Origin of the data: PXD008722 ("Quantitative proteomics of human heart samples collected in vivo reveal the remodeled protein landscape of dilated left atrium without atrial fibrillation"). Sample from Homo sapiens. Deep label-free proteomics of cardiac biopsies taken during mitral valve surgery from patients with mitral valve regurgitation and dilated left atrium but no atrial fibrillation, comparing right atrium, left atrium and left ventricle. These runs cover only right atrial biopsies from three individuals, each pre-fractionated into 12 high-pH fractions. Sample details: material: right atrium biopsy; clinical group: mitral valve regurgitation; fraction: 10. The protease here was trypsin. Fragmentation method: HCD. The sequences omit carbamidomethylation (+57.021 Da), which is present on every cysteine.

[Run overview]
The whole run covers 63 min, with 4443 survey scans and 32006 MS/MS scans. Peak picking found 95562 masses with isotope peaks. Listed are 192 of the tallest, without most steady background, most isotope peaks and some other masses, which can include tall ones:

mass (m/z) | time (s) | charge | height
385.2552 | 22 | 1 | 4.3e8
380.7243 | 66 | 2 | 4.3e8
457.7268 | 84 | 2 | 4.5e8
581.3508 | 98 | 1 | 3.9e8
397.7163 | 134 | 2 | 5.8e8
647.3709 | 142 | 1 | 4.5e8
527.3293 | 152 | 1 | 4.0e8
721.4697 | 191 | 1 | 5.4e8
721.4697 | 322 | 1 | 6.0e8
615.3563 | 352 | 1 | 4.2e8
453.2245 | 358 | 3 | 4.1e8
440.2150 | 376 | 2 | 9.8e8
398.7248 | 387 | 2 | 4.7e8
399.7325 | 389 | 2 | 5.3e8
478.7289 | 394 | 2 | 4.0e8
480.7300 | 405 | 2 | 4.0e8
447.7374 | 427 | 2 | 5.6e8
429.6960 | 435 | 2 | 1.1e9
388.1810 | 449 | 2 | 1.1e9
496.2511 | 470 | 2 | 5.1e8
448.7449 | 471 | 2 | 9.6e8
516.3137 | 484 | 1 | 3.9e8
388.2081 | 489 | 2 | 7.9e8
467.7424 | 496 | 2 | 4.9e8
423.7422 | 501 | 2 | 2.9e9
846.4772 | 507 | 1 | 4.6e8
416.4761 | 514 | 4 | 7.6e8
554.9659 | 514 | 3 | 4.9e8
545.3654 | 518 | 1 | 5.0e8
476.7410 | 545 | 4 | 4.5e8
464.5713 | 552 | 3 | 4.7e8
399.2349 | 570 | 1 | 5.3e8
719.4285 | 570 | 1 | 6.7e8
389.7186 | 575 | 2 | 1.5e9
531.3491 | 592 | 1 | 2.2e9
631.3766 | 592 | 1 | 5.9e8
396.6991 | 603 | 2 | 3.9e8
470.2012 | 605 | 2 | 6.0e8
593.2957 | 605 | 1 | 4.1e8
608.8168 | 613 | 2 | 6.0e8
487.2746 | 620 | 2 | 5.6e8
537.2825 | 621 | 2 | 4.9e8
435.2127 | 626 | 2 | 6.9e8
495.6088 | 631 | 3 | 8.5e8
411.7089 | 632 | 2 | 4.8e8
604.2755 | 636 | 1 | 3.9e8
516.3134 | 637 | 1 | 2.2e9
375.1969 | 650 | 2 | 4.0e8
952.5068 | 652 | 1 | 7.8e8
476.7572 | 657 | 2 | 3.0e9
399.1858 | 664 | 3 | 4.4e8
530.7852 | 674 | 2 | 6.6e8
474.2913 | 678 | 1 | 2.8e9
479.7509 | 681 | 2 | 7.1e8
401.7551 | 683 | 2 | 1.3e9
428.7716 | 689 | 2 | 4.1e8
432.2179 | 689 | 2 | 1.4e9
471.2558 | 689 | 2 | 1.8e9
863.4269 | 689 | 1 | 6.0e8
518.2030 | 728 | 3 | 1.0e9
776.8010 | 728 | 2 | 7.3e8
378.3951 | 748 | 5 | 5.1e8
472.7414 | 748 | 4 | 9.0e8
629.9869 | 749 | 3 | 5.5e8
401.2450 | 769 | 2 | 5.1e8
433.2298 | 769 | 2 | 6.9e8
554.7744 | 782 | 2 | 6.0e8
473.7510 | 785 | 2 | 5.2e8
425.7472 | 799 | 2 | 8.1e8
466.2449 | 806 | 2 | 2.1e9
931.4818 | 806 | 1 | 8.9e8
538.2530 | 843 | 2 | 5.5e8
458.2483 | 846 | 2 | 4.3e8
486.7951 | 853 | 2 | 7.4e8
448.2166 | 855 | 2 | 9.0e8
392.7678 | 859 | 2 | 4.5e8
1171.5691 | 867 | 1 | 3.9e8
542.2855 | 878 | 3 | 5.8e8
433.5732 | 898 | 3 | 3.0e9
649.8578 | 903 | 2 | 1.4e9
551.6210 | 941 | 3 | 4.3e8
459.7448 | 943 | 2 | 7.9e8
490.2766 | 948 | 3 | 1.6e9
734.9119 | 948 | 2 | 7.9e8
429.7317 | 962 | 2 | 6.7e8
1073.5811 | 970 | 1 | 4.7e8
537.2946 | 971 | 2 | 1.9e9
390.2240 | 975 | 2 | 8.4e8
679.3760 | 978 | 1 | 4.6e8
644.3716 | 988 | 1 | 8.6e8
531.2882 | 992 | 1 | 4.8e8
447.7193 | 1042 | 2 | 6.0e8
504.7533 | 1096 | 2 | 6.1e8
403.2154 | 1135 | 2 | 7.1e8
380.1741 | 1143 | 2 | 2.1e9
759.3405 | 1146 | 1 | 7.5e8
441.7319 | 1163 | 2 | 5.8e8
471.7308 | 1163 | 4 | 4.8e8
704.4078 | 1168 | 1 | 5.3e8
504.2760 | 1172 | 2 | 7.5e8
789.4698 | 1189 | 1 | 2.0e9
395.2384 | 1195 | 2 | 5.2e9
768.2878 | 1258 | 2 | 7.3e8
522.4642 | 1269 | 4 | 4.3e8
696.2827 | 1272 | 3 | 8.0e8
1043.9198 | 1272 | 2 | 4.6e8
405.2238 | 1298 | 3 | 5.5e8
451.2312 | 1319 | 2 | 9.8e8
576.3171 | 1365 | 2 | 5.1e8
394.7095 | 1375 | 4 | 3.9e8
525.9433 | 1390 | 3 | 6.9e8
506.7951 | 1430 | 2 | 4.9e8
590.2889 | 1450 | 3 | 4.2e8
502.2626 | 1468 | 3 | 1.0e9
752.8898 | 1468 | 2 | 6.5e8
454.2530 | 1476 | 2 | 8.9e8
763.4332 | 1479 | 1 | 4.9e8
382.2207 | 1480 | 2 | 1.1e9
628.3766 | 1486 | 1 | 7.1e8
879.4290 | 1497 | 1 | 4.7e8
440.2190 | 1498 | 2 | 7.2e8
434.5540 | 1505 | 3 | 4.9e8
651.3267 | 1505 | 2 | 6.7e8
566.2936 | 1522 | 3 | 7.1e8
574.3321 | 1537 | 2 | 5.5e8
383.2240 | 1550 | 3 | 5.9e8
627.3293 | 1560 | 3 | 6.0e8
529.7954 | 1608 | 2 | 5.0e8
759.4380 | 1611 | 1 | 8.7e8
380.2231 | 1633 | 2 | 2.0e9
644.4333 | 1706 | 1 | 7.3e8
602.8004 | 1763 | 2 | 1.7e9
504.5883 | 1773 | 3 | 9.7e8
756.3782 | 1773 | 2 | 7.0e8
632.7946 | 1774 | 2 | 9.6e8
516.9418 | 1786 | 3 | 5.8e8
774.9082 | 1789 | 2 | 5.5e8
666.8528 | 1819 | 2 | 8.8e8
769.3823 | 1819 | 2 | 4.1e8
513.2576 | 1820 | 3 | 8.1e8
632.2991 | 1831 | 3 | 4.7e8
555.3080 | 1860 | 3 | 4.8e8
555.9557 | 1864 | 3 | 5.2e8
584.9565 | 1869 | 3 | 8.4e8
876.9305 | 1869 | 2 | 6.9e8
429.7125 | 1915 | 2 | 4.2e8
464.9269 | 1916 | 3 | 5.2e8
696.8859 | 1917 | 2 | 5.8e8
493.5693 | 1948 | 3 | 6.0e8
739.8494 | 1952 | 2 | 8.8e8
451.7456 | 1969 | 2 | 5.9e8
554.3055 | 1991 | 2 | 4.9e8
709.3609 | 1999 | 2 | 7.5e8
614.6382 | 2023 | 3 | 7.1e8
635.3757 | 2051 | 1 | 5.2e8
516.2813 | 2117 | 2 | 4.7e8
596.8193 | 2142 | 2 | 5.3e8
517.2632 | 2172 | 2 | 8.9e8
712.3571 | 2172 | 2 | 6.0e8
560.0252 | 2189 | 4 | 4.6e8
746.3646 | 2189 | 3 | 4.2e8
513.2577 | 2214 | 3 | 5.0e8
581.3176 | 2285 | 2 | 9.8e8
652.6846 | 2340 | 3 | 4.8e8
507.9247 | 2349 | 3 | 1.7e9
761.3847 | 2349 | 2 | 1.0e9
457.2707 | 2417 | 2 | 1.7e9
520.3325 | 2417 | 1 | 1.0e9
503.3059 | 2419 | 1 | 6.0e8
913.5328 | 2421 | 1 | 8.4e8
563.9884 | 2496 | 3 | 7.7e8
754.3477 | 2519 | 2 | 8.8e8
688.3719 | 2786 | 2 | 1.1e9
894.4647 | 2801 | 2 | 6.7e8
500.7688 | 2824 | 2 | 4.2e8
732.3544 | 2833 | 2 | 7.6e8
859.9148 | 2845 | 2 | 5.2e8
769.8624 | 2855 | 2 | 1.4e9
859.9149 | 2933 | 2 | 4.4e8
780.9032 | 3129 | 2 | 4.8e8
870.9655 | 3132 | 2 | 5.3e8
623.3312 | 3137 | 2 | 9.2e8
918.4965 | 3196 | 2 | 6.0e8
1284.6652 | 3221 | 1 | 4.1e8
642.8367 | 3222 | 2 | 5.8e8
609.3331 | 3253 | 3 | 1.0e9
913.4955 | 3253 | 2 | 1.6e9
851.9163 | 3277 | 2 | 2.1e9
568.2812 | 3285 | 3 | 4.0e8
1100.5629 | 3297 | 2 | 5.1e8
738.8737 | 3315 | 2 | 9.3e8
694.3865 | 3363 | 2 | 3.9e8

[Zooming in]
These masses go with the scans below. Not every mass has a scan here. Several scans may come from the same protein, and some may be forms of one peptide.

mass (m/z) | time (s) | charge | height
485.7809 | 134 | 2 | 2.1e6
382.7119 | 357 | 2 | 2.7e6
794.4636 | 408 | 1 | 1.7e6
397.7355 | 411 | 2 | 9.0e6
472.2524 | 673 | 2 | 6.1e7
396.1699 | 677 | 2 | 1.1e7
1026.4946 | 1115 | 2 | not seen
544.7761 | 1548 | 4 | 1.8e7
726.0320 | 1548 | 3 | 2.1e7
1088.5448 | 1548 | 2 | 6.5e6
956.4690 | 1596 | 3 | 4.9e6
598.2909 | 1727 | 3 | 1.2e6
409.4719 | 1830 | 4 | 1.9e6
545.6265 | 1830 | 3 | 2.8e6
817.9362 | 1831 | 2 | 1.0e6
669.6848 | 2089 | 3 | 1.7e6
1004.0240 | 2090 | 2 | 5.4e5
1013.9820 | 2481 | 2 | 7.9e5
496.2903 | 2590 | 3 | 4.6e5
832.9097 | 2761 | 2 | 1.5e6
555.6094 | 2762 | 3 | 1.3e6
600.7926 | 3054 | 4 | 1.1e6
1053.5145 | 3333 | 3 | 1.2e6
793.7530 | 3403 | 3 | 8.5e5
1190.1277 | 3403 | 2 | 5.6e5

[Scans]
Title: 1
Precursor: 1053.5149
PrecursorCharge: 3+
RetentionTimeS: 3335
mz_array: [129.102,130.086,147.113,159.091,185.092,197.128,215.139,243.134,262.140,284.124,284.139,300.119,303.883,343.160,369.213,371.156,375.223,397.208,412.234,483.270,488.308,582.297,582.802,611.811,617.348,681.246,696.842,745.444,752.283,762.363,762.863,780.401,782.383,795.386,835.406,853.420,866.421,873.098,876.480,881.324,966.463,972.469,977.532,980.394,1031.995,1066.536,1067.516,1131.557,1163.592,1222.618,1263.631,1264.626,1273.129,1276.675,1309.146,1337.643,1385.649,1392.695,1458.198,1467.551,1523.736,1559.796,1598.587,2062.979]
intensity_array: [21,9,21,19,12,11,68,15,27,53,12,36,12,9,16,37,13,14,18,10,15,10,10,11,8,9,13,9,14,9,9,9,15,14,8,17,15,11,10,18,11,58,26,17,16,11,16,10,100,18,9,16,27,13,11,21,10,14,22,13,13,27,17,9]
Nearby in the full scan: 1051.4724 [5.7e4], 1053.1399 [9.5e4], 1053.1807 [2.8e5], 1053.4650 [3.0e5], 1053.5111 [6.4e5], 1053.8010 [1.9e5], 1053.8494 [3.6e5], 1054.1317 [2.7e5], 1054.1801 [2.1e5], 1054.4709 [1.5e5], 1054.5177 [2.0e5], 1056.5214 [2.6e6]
Explained peaks:
y1 +K 147.113
y2 +D 262.140
y3 +L 375.223
y4 +L 488.308
y5 +E 617.348
y6 +K 745.444
y7 +M 876.480
y8 +T 977.532
y10 +NM 1222.618
y10²⁺ 611.811
y11 +D 1337.643
y12²⁺ +W 762.363
y17 2062.979
y17²⁺ 1031.995
y18²⁺ +A 1067.516
y19²⁺ +K 1131.557
y21²⁺ +PW 1273.129
y25²⁺ 1458.198
y25³⁺ 972.469
b2 +EI 243.134
y1-H2O 129.102
y1-NH3 130.086
a2 215.139
DAP internal 284.124
PSD internal 300.119
PSDA internal 371.156
PWK internal 412.234
APWK internal 483.270
imm W 159.091
y12²⁺ isotope 762.863
Candidate: EIPSDAPWKAPLAEEWDNMTMKELLDK as its M+1 isotope
How sure: near certain

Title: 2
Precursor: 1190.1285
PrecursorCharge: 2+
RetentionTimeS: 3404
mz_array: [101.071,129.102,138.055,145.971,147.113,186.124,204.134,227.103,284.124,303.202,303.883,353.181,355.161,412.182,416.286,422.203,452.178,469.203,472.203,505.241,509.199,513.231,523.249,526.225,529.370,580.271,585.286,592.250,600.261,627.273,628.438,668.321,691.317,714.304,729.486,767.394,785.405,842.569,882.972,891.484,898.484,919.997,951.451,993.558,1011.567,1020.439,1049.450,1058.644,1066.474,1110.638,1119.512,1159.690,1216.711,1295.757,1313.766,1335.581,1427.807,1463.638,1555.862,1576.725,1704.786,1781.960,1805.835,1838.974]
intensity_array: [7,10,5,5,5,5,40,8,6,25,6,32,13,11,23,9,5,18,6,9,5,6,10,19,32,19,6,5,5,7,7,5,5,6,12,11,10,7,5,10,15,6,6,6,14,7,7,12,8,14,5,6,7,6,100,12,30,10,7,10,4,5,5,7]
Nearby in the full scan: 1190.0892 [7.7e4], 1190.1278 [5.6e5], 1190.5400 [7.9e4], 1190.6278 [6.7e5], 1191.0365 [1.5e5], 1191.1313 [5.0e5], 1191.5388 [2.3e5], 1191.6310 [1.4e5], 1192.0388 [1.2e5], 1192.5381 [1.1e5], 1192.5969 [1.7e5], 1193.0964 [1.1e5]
Explained peaks:
y1 +K 147.113
y2 +G 204.134
y3 +V 303.202
y4 +L 416.286
y5 +L 529.370
y6 +V 628.438
y7 +T 729.486
y8 +L 842.569
y10 +SE 1058.644
y11 +T 1159.690
y12 +G 1216.711
y13 +P 1313.766
y14 +N 1427.807
y15 +Q 1555.862
y17 +PE 1781.960
y17²⁺ 891.484
y18 +G 1838.974
y18²⁺ 919.997
b3 +[Gln->pyro-Glu]-QLQ 353.181
b10 1066.474
y1-H2O 129.102
y2-H2O 186.124
y13-H2O 1295.757
y17-NH3²⁺ 882.972
b4-H2O 422.203
b5-H2O 523.249
b6-H2O 580.271
b10-NH3 1049.450
PE internal 227.103
GPE internal 284.124
PEQ internal 355.161
GPEQ internal 412.182
PEQN internal 469.203
PGTSE internal 472.203
PGTSEL internal 585.286
imm Q 101.071
Candidate: [Gln->pyro-Glu]-QLQSTGPEQNPGTSELTVLLVGK
How sure: near certain

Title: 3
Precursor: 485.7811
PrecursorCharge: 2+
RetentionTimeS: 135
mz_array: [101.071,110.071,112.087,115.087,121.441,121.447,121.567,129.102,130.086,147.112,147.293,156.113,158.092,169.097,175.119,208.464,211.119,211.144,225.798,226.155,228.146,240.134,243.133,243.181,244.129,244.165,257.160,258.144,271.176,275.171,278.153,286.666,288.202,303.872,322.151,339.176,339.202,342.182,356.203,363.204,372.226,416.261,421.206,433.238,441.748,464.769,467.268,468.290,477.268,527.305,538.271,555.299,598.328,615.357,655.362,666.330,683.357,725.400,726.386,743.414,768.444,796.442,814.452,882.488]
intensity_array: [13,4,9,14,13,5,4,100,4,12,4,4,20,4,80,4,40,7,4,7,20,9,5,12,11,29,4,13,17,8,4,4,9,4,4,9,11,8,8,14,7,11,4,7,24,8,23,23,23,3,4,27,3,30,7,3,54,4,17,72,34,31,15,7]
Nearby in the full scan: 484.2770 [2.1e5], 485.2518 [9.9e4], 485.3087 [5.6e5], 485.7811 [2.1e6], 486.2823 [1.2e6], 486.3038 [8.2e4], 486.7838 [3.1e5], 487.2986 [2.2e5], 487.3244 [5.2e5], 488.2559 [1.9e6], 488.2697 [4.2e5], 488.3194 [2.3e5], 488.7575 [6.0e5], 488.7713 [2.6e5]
Explained peaks:
y1 +R 175.119
y2 +I 288.202
y3 +Q 416.261
y5 +QA 615.357
y6 +Q 743.414
b2 +AR 228.146
b3 +Q 356.203
b5 +QA 555.299
b5²⁺ 278.153
b6 +Q 683.357
b6²⁺ 342.182
b7 +I 796.442
y1-NH3 158.092
y2-NH3 271.176
y5-NH3 598.328
y6-NH3 726.386
y7-NH3 882.488
y7-NH3²⁺ 441.748
b2-NH3 211.119
b3-NH3 339.176
b5-NH3 538.271
b6-NH3 666.330
a5 527.305
a6 655.362
a7 768.444
parent-NH3²⁺ 477.268
imm Q 101.071
imm R-NH3 112.087
Candidate: ARQQAQIR
How sure: near certain

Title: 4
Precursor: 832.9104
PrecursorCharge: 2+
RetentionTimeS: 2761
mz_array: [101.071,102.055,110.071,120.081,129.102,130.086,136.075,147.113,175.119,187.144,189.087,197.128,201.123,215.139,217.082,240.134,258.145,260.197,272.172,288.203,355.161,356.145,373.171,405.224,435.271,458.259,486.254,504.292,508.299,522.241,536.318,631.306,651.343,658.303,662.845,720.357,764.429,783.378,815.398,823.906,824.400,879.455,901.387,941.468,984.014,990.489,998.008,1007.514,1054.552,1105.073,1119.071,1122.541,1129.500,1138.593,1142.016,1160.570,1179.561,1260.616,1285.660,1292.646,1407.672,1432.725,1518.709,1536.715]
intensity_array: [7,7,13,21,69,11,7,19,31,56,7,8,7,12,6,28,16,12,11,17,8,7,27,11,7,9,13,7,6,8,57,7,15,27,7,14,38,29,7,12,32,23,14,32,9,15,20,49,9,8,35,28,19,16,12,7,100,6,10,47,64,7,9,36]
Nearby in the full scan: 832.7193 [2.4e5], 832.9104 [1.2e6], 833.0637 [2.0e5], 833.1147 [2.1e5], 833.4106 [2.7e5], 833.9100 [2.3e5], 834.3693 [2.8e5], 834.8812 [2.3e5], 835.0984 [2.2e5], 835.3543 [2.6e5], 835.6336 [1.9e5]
Explained peaks:
y1 +R 175.119
y2 +L 288.203
y3 +F 435.271
y4 +T 536.318
y5 +D 651.343
y6 +L 764.429
y7 +D 879.455
y8 +Q 1007.514
y9 +D 1122.541
y10 +G 1179.561
y11 +L 1292.646
y12 +D 1407.672
y13 +E 1536.715
b2 +KE 258.145
b3 +D 373.171
b4 +L 486.254
b6 +GD 658.303
b8 +QD 901.387
b10 +LD 1129.500
y8-NH3 990.489
y13-H2O 1518.709
b2-H2O 240.134
b3-H2O 355.161
b3-NH3 356.145
a4 458.259
parent-H2O²⁺ 823.906
parent-NH3²⁺ 824.400
DT-CO internal 189.087
DT internal 217.082
imm Q 101.071
imm E 102.055
imm F 120.081
Candidate: KEDLGDQDLDTFLR
How sure: near certain

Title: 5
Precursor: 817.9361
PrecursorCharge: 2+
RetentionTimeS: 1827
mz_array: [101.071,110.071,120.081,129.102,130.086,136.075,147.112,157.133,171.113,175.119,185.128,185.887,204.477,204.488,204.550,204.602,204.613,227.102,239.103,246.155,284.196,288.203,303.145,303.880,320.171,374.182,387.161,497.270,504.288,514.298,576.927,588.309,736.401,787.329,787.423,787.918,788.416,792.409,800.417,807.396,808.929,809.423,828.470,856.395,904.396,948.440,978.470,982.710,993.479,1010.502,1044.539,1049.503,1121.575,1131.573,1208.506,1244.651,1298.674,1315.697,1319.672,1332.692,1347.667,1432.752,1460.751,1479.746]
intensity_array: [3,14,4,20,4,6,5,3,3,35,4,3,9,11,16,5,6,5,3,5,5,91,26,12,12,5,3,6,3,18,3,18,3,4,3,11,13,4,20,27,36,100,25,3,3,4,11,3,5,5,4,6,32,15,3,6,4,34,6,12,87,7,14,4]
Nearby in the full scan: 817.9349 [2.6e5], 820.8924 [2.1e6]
Explained peaks:
y1 +R 175.119
y2 +I 288.203
y4 +PE 514.298
y6 +WK 828.470
y8 +SE 1044.539
y9 +S 1131.573
y10 +L 1244.651
y11 +A 1315.697
y12²⁺ +R 736.401
b2 +YR 320.171
b4 +AL 504.288
b7 +SSE 807.396
b8 +W 993.479
b9 +K 1121.575
b11 +PE 1347.667
b12 +I 1460.751
y4-NH3 497.270
y11-NH3 1298.674
b2-NH3 303.145
b3-NH3 374.182
a11 1319.672
a12 1432.752
parent-H2O²⁺ 808.929
parent-NH3²⁺ 809.423
AL-CO internal 157.133
AL internal 185.128
PE internal 227.102
imm Y 136.075
Candidate: YRALSSEWKPEIR
How sure: near certain

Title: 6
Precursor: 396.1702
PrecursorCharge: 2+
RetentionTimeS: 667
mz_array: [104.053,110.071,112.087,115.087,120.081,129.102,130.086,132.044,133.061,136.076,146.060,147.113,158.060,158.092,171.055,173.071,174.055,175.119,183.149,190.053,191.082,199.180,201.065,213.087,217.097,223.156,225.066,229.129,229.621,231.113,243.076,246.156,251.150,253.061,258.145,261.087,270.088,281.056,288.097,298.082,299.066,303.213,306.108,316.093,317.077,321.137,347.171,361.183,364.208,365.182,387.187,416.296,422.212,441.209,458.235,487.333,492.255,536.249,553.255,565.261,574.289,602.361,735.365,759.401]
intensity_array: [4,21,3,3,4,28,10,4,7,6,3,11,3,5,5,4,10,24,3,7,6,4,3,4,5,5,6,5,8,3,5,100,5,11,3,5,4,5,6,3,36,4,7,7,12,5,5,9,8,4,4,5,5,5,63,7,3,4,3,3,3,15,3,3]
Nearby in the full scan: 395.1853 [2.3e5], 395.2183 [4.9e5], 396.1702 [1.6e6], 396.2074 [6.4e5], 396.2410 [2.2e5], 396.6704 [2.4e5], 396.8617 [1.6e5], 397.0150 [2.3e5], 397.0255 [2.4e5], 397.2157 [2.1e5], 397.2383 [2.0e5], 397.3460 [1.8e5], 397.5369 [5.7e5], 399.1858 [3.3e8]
Explained peaks:
y1 +R 175.119
y3 +EG 361.183
y4 +P 458.235
y4²⁺ 229.621
b1 +[Acetyl]-M[Oxidation] 190.053
y1-NH3 158.092
y4-NH3 441.209
b3-H2O 316.093
a3 306.108
imm M 104.053
imm R-NH3 112.087
Candidate: [Acetyl]-M[Oxidation]GSPEGR
How sure: long shot

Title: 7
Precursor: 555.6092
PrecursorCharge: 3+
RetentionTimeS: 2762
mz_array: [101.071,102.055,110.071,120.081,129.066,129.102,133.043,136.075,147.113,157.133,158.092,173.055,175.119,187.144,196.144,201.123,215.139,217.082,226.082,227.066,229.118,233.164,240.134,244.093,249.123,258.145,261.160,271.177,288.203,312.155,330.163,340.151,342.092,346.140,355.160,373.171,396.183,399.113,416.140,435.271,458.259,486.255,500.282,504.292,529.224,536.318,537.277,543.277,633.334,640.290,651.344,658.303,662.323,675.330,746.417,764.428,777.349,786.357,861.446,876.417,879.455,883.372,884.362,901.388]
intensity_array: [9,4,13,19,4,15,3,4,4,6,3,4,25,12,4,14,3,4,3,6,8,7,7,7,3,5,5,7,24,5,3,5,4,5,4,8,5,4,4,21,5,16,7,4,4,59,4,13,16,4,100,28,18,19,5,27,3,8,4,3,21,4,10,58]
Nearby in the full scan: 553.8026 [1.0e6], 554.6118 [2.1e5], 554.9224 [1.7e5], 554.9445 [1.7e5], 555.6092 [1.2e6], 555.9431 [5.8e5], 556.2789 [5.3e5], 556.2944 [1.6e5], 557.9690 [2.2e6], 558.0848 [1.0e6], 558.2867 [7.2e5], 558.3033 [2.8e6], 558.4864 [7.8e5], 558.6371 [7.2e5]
Same neutral mass as scan 4, at another charge and at about the same time. The peaks in common include scan 4's b8, y1, y2, y3, y4, y5, y6 and y7.
Explained peaks:
y1 +R 175.119
y2 +L 288.203
y3 +F 435.271
y4 +T 536.318
y5 +D 651.344
y6 +L 764.428
y7 +D 879.455
b2 +KE 258.145
b3 +D 373.171
b4 +L 486.255
b5 +G 543.277
b6 +D 658.303
b7 +Q 786.357
b8 +D 901.388
y1-NH3 158.092
y2-NH3 271.177
y5-H2O 633.334
y6-H2O 746.417
y7-H2O 861.446
b2-H2O 240.134
b3-H2O 355.160
b6-H2O 640.290
b8-H2O 883.372
b8-NH3 884.362
a4 458.259
GD internal 173.055
DL-CO internal 201.123
DT internal 217.082
DL internal 229.118
FL-CO internal 233.164
DQ internal 244.093
TF internal 249.123
FL internal 261.160
LDT-H2O internal 312.155
LDT internal 330.163
GDQD internal 416.140
imm Q 101.071
imm E 102.055
imm F 120.081
Candidate: KEDLGDQDLDTFLR
How sure: near certain

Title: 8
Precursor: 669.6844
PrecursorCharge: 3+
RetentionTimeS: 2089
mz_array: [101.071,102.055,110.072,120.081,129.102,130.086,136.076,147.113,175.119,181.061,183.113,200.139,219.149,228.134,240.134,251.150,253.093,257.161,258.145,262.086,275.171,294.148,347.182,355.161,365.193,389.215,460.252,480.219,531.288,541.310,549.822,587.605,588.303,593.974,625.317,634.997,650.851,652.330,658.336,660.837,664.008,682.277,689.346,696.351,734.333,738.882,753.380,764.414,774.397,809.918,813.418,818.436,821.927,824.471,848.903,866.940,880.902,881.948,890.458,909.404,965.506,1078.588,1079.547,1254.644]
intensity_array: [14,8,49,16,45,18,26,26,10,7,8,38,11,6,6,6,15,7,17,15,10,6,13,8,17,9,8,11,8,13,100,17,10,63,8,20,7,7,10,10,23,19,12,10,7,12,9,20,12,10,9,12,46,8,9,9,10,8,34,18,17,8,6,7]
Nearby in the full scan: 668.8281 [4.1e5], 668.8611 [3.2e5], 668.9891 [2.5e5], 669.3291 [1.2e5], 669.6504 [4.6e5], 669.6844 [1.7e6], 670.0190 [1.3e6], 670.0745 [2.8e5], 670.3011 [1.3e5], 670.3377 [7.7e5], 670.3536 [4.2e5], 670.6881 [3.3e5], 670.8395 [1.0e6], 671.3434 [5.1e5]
Explained peaks:
y1 +K 147.113
y2 +Q 275.171
y3 +N 389.215
y4 +A 460.252
y5 +A 531.288
y10²⁺ 549.822
y12²⁺ +SD 650.851
y14²⁺ +NL 764.414
y15²⁺ +D 821.927
y16²⁺ +H 890.458
y16³⁺ 593.974
b2 +NL 228.134
b3 +H 365.193
b4 +D 480.219
b8 909.404
b11²⁺ +LRA 625.317
b12²⁺ +Q 689.346
b13²⁺ +V 738.882
b14²⁺ +A 774.397
b15²⁺ +A 809.918
b16²⁺ +N 866.940
y1-H2O 129.102
y1-NH3 130.086
y2-H2O 257.161
y2-NH3 258.145
y10-NH3²⁺ 541.310
y15-NH3²⁺ 813.418
y16-NH3²⁺ 881.948
b3-H2O 347.182
a2 200.139
parent-NH3³⁺ 664.008
LH internal 251.150
HD internal 253.093
imm Q 101.071
imm H 110.072
Candidate: NLHDNLSDLRAQVAANQK
How sure: near certain

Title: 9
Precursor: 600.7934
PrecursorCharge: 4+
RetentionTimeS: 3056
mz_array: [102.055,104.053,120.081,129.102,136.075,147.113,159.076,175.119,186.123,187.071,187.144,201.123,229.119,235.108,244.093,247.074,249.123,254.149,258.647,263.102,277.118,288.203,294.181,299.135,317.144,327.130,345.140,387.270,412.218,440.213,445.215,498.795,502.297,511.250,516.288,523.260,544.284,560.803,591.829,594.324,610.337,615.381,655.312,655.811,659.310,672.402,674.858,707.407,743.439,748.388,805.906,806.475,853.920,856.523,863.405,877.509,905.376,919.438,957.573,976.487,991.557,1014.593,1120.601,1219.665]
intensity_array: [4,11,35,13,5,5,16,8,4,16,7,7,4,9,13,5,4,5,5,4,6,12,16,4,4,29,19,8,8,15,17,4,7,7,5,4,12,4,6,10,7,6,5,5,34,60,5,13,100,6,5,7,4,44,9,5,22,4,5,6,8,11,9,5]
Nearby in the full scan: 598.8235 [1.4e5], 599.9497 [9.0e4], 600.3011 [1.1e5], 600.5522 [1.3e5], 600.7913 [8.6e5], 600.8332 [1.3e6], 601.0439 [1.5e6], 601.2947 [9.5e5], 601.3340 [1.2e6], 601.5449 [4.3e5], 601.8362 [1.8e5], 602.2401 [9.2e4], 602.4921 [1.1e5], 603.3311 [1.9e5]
Explained peaks:
y1 +K 147.113
y2 +F 294.181
y5 +GKD 594.324
y6 +L 707.407
y7 +V 806.475
y8 +A 877.509
y9 +N 991.557
y10 +E 1120.601
y10²⁺ 560.803
y11 +V 1219.665
y11²⁺ 610.337
y12²⁺ +E 674.858
y13²⁺ +F 748.388
y14²⁺ +D 805.906
b4 445.215
b5 +V 544.284
b6 +D 659.310
b8 +MD 905.376
y1-H2O 129.102
a5 516.288
imm E 102.055
imm M 104.053
imm F 120.081
Candidate: SRSNVDMDFEVENAVLGKDFK
How sure: near certain

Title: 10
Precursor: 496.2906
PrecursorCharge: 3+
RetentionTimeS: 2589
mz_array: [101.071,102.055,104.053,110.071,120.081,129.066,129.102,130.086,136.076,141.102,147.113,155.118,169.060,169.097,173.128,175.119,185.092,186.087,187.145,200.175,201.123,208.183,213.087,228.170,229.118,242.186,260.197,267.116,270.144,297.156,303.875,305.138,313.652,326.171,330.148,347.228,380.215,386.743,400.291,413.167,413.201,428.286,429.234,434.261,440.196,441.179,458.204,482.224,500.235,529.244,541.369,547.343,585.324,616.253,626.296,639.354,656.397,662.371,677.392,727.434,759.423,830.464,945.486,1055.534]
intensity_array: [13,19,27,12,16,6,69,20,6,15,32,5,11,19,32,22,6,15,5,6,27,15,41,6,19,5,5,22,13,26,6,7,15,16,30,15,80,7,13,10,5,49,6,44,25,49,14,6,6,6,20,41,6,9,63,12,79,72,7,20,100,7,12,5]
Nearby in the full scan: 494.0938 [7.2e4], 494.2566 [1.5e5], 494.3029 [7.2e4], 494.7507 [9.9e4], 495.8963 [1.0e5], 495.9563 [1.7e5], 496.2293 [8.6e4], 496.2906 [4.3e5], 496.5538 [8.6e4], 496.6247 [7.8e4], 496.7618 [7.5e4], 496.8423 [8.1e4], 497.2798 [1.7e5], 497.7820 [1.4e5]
Explained peaks:
y1 +K 147.113
y2 +L 260.197
y3 +S 347.228
y4 +S 434.261
y5 +I 547.343
y6 +D 662.371
y7 +P 759.423
y7²⁺ 380.215
y8 +A 830.464
y9 +D 945.486
b2 +KV 228.170
b4 +SI 428.286
b5 +I 541.369
b6 +D 656.397
b7 +A 727.434
y1-H2O 129.102
y1-NH3 130.086
y2-H2O 242.186
a2 200.175
a4 400.291
AP-CO internal 141.102
AP internal 169.097
SI-CO internal 173.128
PD-CO internal 185.092
SI internal 201.123
PD internal 213.087
ID internal 229.118
PDI internal 326.171
PDIS internal 413.201
SIID internal 429.234
PDISS internal 500.235
Candidate: KVSIIDAPDISSLK as its M+1 isotope
How sure: near certain

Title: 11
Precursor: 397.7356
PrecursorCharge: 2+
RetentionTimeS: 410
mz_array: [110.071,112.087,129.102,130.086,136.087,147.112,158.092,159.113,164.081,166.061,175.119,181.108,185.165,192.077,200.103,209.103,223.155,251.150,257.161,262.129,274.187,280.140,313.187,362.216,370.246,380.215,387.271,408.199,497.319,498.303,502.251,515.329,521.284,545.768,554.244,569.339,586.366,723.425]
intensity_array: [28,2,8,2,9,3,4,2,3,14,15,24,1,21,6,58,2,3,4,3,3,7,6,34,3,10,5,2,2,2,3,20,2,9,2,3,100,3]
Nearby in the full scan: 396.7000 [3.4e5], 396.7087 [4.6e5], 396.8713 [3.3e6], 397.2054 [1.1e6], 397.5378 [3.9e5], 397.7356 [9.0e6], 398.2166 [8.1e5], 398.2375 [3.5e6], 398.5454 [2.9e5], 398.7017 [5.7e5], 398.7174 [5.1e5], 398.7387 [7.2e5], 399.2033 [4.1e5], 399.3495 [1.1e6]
Explained peaks:
y1 +R 175.119
y2 +V 274.187
y3 +L 387.271
y4 +Q 515.329
y5 +A 586.366
y6 +H 723.425
y6²⁺ 362.216
b2 +AH 209.103
b3 +A 280.140
b4 +Q 408.199
b5 +L 521.284
y1-NH3 158.092
y2-NH3 257.161
y3-NH3 370.246
y4-H2O 497.319
y4-NH3 498.303
y5-NH3 569.339
b3-H2O 262.129
a2 181.108
AQ internal 200.103
AQL internal 313.187
imm H 110.071
imm R-NH3 112.087
Candidate: AHAQLVR
How sure: near certain

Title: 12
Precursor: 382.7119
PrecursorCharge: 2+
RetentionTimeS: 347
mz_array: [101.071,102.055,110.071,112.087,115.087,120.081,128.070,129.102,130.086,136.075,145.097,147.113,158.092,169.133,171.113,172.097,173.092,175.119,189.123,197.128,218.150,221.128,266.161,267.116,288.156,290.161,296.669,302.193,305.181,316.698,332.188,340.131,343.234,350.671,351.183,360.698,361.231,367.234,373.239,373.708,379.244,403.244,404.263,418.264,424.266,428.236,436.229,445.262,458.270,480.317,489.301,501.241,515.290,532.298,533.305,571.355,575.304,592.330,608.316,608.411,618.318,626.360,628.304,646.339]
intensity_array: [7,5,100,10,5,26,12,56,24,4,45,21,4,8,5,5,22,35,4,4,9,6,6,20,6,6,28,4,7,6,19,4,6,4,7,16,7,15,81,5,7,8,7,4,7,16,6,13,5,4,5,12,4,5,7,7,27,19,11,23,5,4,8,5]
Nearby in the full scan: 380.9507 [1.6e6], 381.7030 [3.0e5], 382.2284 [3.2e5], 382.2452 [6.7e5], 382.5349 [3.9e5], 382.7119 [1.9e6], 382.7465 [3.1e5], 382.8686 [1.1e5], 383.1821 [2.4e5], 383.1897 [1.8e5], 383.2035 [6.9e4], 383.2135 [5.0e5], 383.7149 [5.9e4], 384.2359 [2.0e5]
Explained peaks:
y1 +R 175.119
y4 +GGR 445.262
y5 +F 592.330
y5²⁺ 296.669
y6²⁺ +A 332.188
b2 +TA 173.092
y1-NH3 158.092
y4-NH3 428.236
y5-NH3 575.304
y5-NH3²⁺ 288.156
y6-NH3 646.339
a2 145.097
parent-H2O²⁺ 373.708
imm R-NH3 112.087
imm F 120.081
Candidate: TAFGGRR
How sure: very likely

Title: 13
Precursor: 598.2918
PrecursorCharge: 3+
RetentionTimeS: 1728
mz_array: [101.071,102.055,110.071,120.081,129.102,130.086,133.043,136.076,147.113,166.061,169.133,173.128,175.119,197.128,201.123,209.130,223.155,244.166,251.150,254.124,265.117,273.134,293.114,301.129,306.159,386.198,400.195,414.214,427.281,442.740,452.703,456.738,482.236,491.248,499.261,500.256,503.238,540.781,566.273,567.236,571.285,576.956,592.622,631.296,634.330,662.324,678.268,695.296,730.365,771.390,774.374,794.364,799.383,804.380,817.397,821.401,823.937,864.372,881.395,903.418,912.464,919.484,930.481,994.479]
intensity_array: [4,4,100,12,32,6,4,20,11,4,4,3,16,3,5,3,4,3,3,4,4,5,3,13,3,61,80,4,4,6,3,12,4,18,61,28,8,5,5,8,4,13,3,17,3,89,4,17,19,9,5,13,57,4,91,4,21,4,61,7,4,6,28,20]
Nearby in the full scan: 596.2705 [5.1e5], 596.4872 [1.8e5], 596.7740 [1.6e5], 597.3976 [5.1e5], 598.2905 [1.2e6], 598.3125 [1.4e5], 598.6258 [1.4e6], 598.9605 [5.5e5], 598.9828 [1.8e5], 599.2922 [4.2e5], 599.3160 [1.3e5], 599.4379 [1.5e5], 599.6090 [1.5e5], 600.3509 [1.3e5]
Explained peaks:
y1 +R 175.119
y2 +M 306.159
y4 +NM[Oxidation] 567.236
y5 +Q 695.296
y6 +V 794.364
y7 +S 881.395
y8 +I 994.479
y9²⁺ +H 566.273
b4 499.261
b5 +Y 662.324
b6 +H 799.383
b6²⁺ 400.195
b7 +I 912.464
b7²⁺ 456.738
b8²⁺ +S 500.256
y4-CH4SO 503.238
y5-CH4SO 631.296
y5-NH3 678.268
y6-CH4SO 730.365
y7-CH4SO 817.397
y7-NH3 864.372
y8-CH4SO 930.481
b2-NH3 254.124
b4-NH3 482.236
b8-H2O²⁺ 491.248
b9-H2O²⁺ 540.781
a5 634.330
a6 771.390
parent-CH4SO³⁺ 576.956
IS-CO internal 173.128
IS internal 201.123
HI-CO internal 223.155
HI internal 251.150
YH-CO internal 273.134
YH internal 301.129
YHI internal 414.214
imm Q 101.071
imm H 110.071
imm Y 136.076
Candidate: NRLDYHISVQNM[Oxidation]MR
How sure: very likely
Other candidates: NRLDYHISVQNMM[Oxidation]R (long shot)
These differ only in where the modification sits.

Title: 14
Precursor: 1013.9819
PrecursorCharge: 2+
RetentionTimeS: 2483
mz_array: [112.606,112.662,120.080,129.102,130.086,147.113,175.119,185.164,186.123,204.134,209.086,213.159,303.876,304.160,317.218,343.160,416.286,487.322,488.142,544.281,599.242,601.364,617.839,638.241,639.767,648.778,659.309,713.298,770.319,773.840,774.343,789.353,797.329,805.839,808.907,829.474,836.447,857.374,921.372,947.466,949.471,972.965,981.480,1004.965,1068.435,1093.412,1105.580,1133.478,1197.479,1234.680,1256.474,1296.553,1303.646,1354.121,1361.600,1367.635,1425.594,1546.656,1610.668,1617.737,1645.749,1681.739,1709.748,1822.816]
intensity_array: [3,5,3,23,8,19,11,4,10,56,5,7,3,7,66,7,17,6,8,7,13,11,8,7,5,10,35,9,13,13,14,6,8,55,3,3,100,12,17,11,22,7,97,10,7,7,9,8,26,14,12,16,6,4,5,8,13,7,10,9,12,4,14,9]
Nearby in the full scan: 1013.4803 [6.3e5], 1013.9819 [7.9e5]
Explained peaks:
y1 +K 147.113
y2 +G 204.134
y3 +L 317.218
y4 +V 416.286
y5 +A 487.322
y6 +N 601.364
y8 +VE 829.474
y10 +FE 1105.580
y12 +M[Oxidation]D 1367.635
b5 544.281
b6 +D 659.309
b8 +M[Oxidation]D 921.372
b9 +F 1068.435
b10 +E 1197.479
b10²⁺ 599.242
b11 +V 1296.553
b11²⁺ 648.778
b12 +E 1425.594
b12²⁺ 713.298
b13²⁺ +N 770.319
b14 +A 1610.668
b14²⁺ 805.839
b15 +V 1709.748
b16 +L 1822.816
y1-H2O 129.102
y1-NH3 130.086
y2-H2O 186.123
y12-CH4SO 1303.646
b8-CH4SO 857.374
b10-CH4SO 1133.478
b11-H2O²⁺ 639.767
b12-CH4SO 1361.600
b14-NH3²⁺ 797.329
b15-CH4SO 1645.749
a15 1681.739
parent-CH4SO²⁺ 981.480
parent-NH3²⁺ 1004.965
VL-CO internal 185.164
VL internal 213.159
VEN internal 343.160
imm F 120.080
Candidate: SRSNVDM[Oxidation]DFEVENAVLGK as its M+1 isotope
How sure: near certain

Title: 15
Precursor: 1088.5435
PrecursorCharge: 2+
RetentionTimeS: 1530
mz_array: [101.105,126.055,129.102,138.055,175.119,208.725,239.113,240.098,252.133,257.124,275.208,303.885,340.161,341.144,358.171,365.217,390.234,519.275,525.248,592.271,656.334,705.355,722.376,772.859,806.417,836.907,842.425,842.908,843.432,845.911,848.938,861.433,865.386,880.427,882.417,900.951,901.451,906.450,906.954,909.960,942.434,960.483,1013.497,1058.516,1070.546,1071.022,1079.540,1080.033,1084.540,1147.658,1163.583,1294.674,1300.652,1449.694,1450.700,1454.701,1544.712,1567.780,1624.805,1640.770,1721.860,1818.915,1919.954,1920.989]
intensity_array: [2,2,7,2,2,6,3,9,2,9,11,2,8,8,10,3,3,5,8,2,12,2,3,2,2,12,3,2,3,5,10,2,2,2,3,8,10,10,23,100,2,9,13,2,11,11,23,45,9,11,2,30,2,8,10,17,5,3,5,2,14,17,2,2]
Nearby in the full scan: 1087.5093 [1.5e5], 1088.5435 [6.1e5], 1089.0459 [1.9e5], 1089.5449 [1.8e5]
Explained peaks:
y2 +KK 275.208
y3 +D 390.234
y4 +E 519.275
y5 +H 656.334
y9 1013.497
y10 +A 1084.540
y12 +PL 1294.674
y13 +C 1454.701
y14 +L 1567.780
y15 +G 1624.805
y16 +P 1721.860
y16²⁺ 861.433
y17 +P 1818.915
y17²⁺ 909.960
y18 +T 1919.954
y18²⁺ 960.483
b2 +QQ 257.124
b3 +T 358.171
b7 722.376
b8 +C 882.417
b11 +PLA 1163.583
y1-H2O 129.102
y17-H2O²⁺ 900.951
y17-NH3²⁺ 901.451
b2-H2O 239.113
b2-NH3 240.098
b3-H2O 340.161
b3-NH3 341.144
b6-NH3 592.271
b7-NH3 705.355
b8-NH3 865.386
b16-NH3 1640.770
b18-H2O²⁺ 942.434
parent-H2O²⁺ 1079.540
parent-NH3²⁺ 1080.033
PPG internal 252.133
PPGL internal 365.217
PPGLC internal 525.248
Candidate: QQTPPGLCPLAGNSVHEDKK
How sure: near certain

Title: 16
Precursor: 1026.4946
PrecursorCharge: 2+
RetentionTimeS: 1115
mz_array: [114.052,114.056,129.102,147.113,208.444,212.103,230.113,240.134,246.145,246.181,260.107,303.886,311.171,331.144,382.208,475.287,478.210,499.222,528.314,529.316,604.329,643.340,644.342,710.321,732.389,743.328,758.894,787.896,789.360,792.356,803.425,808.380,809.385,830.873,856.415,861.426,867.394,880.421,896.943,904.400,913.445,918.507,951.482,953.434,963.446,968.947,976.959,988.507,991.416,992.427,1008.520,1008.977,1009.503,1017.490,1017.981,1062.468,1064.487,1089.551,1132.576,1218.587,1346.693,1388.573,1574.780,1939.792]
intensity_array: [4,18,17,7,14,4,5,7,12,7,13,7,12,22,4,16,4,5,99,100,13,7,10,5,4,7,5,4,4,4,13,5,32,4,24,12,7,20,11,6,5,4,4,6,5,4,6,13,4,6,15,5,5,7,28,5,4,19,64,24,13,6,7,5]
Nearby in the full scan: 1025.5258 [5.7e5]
Explained peaks:
y1 +K 147.113
y2 +V 246.181
y4 +TQ 475.287
y5 +E 604.329
y6 +Q 732.389
y7 +A 803.425
y9 +GQ 988.507
y10 +T 1089.551
y11 +E 1218.587
y12 +K 1346.693
y14 +NN 1574.780
y14²⁺ 787.896
y15²⁺ +F 861.426
y16²⁺ +A 896.943
y17²⁺ +C 976.959
b2 +VC 260.107
b3 +A 331.144
b4 +F 478.210
b8 963.446
b9 +T 1064.487
b14²⁺ 789.360
b17²⁺ +TQV 953.434
y1-H2O 129.102
b15-H2O²⁺ 830.873
parent-H2O²⁺ 1017.490
parent-NH3²⁺ 1017.981
Candidate: VCAFNNKETGQAQETQVK
How sure: near certain

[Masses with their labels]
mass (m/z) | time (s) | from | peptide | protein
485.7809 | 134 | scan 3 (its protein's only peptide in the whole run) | ARQQAQIR | FNBP1 (rests on one peptide)
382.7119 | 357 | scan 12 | TAFGGRR | F13A1
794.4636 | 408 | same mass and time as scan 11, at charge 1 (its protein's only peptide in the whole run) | AHAQLVR | GNAQ (rests on one peptide)
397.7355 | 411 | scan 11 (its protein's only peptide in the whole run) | AHAQLVR | GNAQ (rests on one peptide)
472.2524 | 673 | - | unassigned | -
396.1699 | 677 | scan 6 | [Acetyl]-M[Oxidation]GSPEGR (only a guess) | OPLAH, if the peptide is right
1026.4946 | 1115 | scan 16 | VCAFNNKETGQAQETQVK | GIMAP8
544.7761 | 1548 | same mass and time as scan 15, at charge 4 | QQTPPGLCPLAGNSVHEDKK | REXO2
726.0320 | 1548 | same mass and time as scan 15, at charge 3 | QQTPPGLCPLAGNSVHEDKK | REXO2
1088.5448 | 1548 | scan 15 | QQTPPGLCPLAGNSVHEDKK | REXO2
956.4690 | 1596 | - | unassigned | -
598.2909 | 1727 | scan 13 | NRLDYHISVQNM[Oxidation]MR (site uncertain) | ATP5PB
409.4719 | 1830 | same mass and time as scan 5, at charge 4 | YRALSSEWKPEIR | NCAM1
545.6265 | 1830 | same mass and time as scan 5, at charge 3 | YRALSSEWKPEIR | NCAM1
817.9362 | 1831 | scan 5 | YRALSSEWKPEIR | NCAM1
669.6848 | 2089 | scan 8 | NLHDNLSDLRAQVAANQK | OPLAH
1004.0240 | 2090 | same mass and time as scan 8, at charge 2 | NLHDNLSDLRAQVAANQK | OPLAH
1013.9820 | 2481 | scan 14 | SRSNVDM[Oxidation]DFEVENAVLGK as its M+1 isotope | F13A1
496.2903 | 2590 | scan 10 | KVSIIDAPDISSLK as its M+1 isotope | GIMAP8
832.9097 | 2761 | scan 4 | KEDLGDQDLDTFLR | GIMAP8
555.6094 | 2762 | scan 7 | KEDLGDQDLDTFLR | GIMAP8
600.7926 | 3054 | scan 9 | SRSNVDMDFEVENAVLGKDFK | F13A1
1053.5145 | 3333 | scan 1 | EIPSDAPWKAPLAEEWDNMTMKELLDK as its M+1 isotope | MAOB
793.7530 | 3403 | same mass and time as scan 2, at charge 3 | [Gln->pyro-Glu]-QLQSTGPEQNPGTSELTVLLVGK | GIMAP8
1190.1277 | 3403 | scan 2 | [Gln->pyro-Glu]-QLQSTGPEQNPGTSELTVLLVGK | GIMAP8

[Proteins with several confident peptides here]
- Scans 2, 4, 7, 10 and 16: 4 peptides of GTPase IMAP family member 8 (GIMAP8, Q8ND71). These scans cover residues 233-255, 297-310, 366-379 and 598-615 of its 665 residues.
- Scans 9, 12 and 14: 3 peptides of Coagulation factor XIII A chain (F13A1, P00488). These scans cover residues 7-13 and 515-535 of its 732 residues.